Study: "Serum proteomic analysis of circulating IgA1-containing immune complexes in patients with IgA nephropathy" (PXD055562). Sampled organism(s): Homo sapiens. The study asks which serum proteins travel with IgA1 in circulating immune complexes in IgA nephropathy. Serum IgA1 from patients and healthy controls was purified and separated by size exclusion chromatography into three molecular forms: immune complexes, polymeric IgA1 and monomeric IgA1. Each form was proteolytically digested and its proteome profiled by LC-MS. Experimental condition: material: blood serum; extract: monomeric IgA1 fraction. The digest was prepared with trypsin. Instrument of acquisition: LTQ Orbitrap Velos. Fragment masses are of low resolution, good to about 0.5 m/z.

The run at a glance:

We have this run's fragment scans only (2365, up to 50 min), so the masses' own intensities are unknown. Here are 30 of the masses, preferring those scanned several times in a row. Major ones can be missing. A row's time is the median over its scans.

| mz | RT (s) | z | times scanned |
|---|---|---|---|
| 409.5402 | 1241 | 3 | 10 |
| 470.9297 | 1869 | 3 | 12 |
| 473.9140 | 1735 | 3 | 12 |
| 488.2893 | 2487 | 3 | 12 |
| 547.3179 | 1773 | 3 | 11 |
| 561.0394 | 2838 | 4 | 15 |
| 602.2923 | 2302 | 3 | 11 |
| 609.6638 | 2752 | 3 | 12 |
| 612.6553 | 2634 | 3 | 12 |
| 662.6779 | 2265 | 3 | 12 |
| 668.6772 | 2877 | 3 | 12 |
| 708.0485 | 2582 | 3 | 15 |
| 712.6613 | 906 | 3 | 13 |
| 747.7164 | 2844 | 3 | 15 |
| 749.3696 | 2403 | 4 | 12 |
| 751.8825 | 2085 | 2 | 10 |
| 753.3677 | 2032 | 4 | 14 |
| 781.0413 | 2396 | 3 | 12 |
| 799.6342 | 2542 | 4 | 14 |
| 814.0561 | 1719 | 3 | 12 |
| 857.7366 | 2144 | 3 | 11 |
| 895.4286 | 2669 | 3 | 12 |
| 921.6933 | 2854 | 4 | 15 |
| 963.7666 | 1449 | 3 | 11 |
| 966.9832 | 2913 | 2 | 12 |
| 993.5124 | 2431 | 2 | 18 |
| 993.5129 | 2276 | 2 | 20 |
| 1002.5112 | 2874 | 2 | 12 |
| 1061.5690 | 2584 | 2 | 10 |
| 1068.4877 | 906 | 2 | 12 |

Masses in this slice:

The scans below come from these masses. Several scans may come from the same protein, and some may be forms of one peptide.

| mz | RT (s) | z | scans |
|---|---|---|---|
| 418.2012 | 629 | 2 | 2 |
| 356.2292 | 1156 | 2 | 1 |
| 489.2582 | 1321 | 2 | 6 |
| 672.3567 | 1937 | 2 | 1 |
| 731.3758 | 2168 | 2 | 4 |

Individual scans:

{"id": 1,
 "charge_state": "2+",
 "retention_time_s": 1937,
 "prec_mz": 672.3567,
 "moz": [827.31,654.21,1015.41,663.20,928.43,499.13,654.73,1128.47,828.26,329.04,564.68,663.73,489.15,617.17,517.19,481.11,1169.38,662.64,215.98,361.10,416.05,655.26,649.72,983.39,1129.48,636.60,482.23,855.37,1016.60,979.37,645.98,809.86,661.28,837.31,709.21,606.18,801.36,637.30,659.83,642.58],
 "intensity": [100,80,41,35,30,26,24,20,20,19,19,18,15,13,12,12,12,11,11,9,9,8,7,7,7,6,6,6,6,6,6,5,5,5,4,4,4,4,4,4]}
Peptide: SQLSTPLQQWR
Certainty: high
From: Immunoglobulin delta heavy chain (P0DOX3) (or a close relative)
Explained peaks:
- 215.98: b2
- 329.04: b3
- 361.10: y2
- 416.05: b4
- 489.15: y3
- 499.13: b5-H2O
- 517.19: b5
- 564.68: y9++
- 617.17: y4
- 663.20: parent-H2O++
- 709.21: b7-H2O
- 827.31: y6
- 828.26: y6 M+1
- 837.31: b8-H2O
- 855.37: b8
- 928.43: y7
- 983.39: b9
- 1015.41: y8
- 1016.60: y8 M+1
- 1128.47: y9
- 1129.48: y9 M+1
- 1169.38: b10

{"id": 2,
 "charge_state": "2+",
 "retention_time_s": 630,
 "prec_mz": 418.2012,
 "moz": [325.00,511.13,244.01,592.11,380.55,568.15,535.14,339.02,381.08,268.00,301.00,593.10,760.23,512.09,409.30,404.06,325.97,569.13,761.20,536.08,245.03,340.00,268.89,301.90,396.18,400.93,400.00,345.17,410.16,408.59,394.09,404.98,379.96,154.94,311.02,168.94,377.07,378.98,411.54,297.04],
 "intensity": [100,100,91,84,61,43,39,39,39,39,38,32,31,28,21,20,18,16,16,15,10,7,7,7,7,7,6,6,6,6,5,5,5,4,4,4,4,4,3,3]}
Peptide: unassigned

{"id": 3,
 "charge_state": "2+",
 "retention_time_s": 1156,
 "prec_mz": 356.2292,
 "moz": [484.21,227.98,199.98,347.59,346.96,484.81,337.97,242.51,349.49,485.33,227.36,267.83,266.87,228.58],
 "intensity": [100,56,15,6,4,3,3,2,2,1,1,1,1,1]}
Peptide: no confident match

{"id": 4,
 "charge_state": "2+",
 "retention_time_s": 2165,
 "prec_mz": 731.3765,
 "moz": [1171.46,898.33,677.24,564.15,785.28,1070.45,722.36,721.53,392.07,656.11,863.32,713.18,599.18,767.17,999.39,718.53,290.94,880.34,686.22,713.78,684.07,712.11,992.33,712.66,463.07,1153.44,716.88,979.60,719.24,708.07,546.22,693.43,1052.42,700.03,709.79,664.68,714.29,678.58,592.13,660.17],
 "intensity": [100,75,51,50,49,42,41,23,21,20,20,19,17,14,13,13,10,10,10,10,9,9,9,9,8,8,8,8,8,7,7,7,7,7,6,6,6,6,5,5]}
Peptide: LDQIESVITATSAN
Certainty: high
From: Inter-alpha-trypsin inhibitor heavy chain H2 (ITIH2, P19823)
Explained peaks:
- 290.94: y3
- 392.07: y4
- 463.07: y5
- 546.22: y6-H2O
- 564.15: y6
- 599.18: b5
- 660.17: y7-NH3
- 677.24: y7
- 686.22: b6
- 722.36: parent-H2O++
- 785.28: b7
- 863.32: y9
- 880.34: b8-H2O
- 898.33: b8
- 992.33: y10
- 999.39: b9
- 1052.42: b10-H2O
- 1070.45: b10
- 1153.44: b11-H2O
- 1171.46: b11

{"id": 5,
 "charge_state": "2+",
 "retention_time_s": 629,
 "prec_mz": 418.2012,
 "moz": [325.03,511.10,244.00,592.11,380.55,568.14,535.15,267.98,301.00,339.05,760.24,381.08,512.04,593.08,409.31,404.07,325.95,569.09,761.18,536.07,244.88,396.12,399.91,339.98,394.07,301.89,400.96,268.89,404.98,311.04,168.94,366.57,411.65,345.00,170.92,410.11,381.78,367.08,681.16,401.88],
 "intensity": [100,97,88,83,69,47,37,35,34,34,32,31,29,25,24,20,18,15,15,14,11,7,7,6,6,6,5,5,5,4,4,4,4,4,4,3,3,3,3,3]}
Peptide: not identified

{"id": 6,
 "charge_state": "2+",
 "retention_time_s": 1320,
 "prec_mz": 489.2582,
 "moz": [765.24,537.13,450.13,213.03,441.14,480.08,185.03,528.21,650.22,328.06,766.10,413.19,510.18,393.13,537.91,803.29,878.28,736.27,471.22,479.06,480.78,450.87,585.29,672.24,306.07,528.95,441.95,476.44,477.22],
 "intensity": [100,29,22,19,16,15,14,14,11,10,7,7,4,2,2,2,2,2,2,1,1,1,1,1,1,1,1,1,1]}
Peptide: VIDISGSMR
Certainty: high
From: Inter-alpha-trypsin inhibitor heavy chain H1 (ITIH1, P19827)
Explained peaks:
- 185.03: a2
- 213.03: b2
- 306.07: y2
- 328.06: b3
- 393.13: y3
- 413.19: a4
- 441.14: b4
- 441.95: b4 M+1
- 450.13: y4
- 480.08: parent-H2O++
- 510.18: b5-H2O
- 528.21: b5
- 537.13: y5
- 650.22: y6
- 672.24: b7
- 765.24: y7
- 766.10: y7 M+1
- 803.29: b8

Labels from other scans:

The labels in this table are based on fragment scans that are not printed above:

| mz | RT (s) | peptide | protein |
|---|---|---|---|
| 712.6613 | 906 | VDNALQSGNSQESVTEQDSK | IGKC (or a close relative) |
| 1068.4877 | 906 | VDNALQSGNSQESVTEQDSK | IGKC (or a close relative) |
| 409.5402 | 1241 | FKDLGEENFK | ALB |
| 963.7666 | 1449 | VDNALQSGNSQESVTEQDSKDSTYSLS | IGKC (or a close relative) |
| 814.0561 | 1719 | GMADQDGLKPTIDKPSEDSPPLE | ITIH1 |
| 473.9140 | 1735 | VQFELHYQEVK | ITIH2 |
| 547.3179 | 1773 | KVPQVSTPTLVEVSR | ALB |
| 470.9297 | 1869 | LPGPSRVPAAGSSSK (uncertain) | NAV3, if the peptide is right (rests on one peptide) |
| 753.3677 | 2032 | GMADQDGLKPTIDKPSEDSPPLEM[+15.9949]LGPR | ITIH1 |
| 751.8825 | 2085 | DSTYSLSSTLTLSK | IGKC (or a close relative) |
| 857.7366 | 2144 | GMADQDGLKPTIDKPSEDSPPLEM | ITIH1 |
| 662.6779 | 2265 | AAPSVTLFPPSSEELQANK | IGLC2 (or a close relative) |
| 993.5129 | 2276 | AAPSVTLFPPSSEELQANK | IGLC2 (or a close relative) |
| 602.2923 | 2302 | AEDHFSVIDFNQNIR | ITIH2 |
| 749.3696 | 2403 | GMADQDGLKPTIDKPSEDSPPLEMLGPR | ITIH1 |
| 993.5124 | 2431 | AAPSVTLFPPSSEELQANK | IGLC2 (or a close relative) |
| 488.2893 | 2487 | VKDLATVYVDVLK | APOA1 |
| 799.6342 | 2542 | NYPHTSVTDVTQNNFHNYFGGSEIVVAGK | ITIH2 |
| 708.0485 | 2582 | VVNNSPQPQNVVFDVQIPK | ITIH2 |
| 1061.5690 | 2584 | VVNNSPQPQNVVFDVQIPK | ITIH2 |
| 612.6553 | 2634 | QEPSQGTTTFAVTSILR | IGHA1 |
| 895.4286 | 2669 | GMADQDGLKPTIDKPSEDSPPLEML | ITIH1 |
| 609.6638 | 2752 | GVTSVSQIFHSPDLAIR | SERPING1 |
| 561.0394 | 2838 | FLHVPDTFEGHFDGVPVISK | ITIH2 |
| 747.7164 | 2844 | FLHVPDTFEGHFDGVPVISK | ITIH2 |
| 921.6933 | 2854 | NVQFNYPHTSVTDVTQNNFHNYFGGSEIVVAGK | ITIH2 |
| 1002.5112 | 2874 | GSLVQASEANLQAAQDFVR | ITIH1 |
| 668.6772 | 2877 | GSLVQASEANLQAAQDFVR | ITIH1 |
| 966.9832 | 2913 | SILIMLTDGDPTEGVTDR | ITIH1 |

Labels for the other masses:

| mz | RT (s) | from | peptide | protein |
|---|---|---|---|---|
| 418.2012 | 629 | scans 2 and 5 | not assigned | - |
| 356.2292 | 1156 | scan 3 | not assigned | - |
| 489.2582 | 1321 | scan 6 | VIDISGSMR | ITIH1 |
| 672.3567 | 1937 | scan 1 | SQLSTPLQQWR | Immunoglobulin delta heavy chain (P0DOX3) (or a close relative) |
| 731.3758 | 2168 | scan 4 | LDQIESVITATSAN | ITIH2 |
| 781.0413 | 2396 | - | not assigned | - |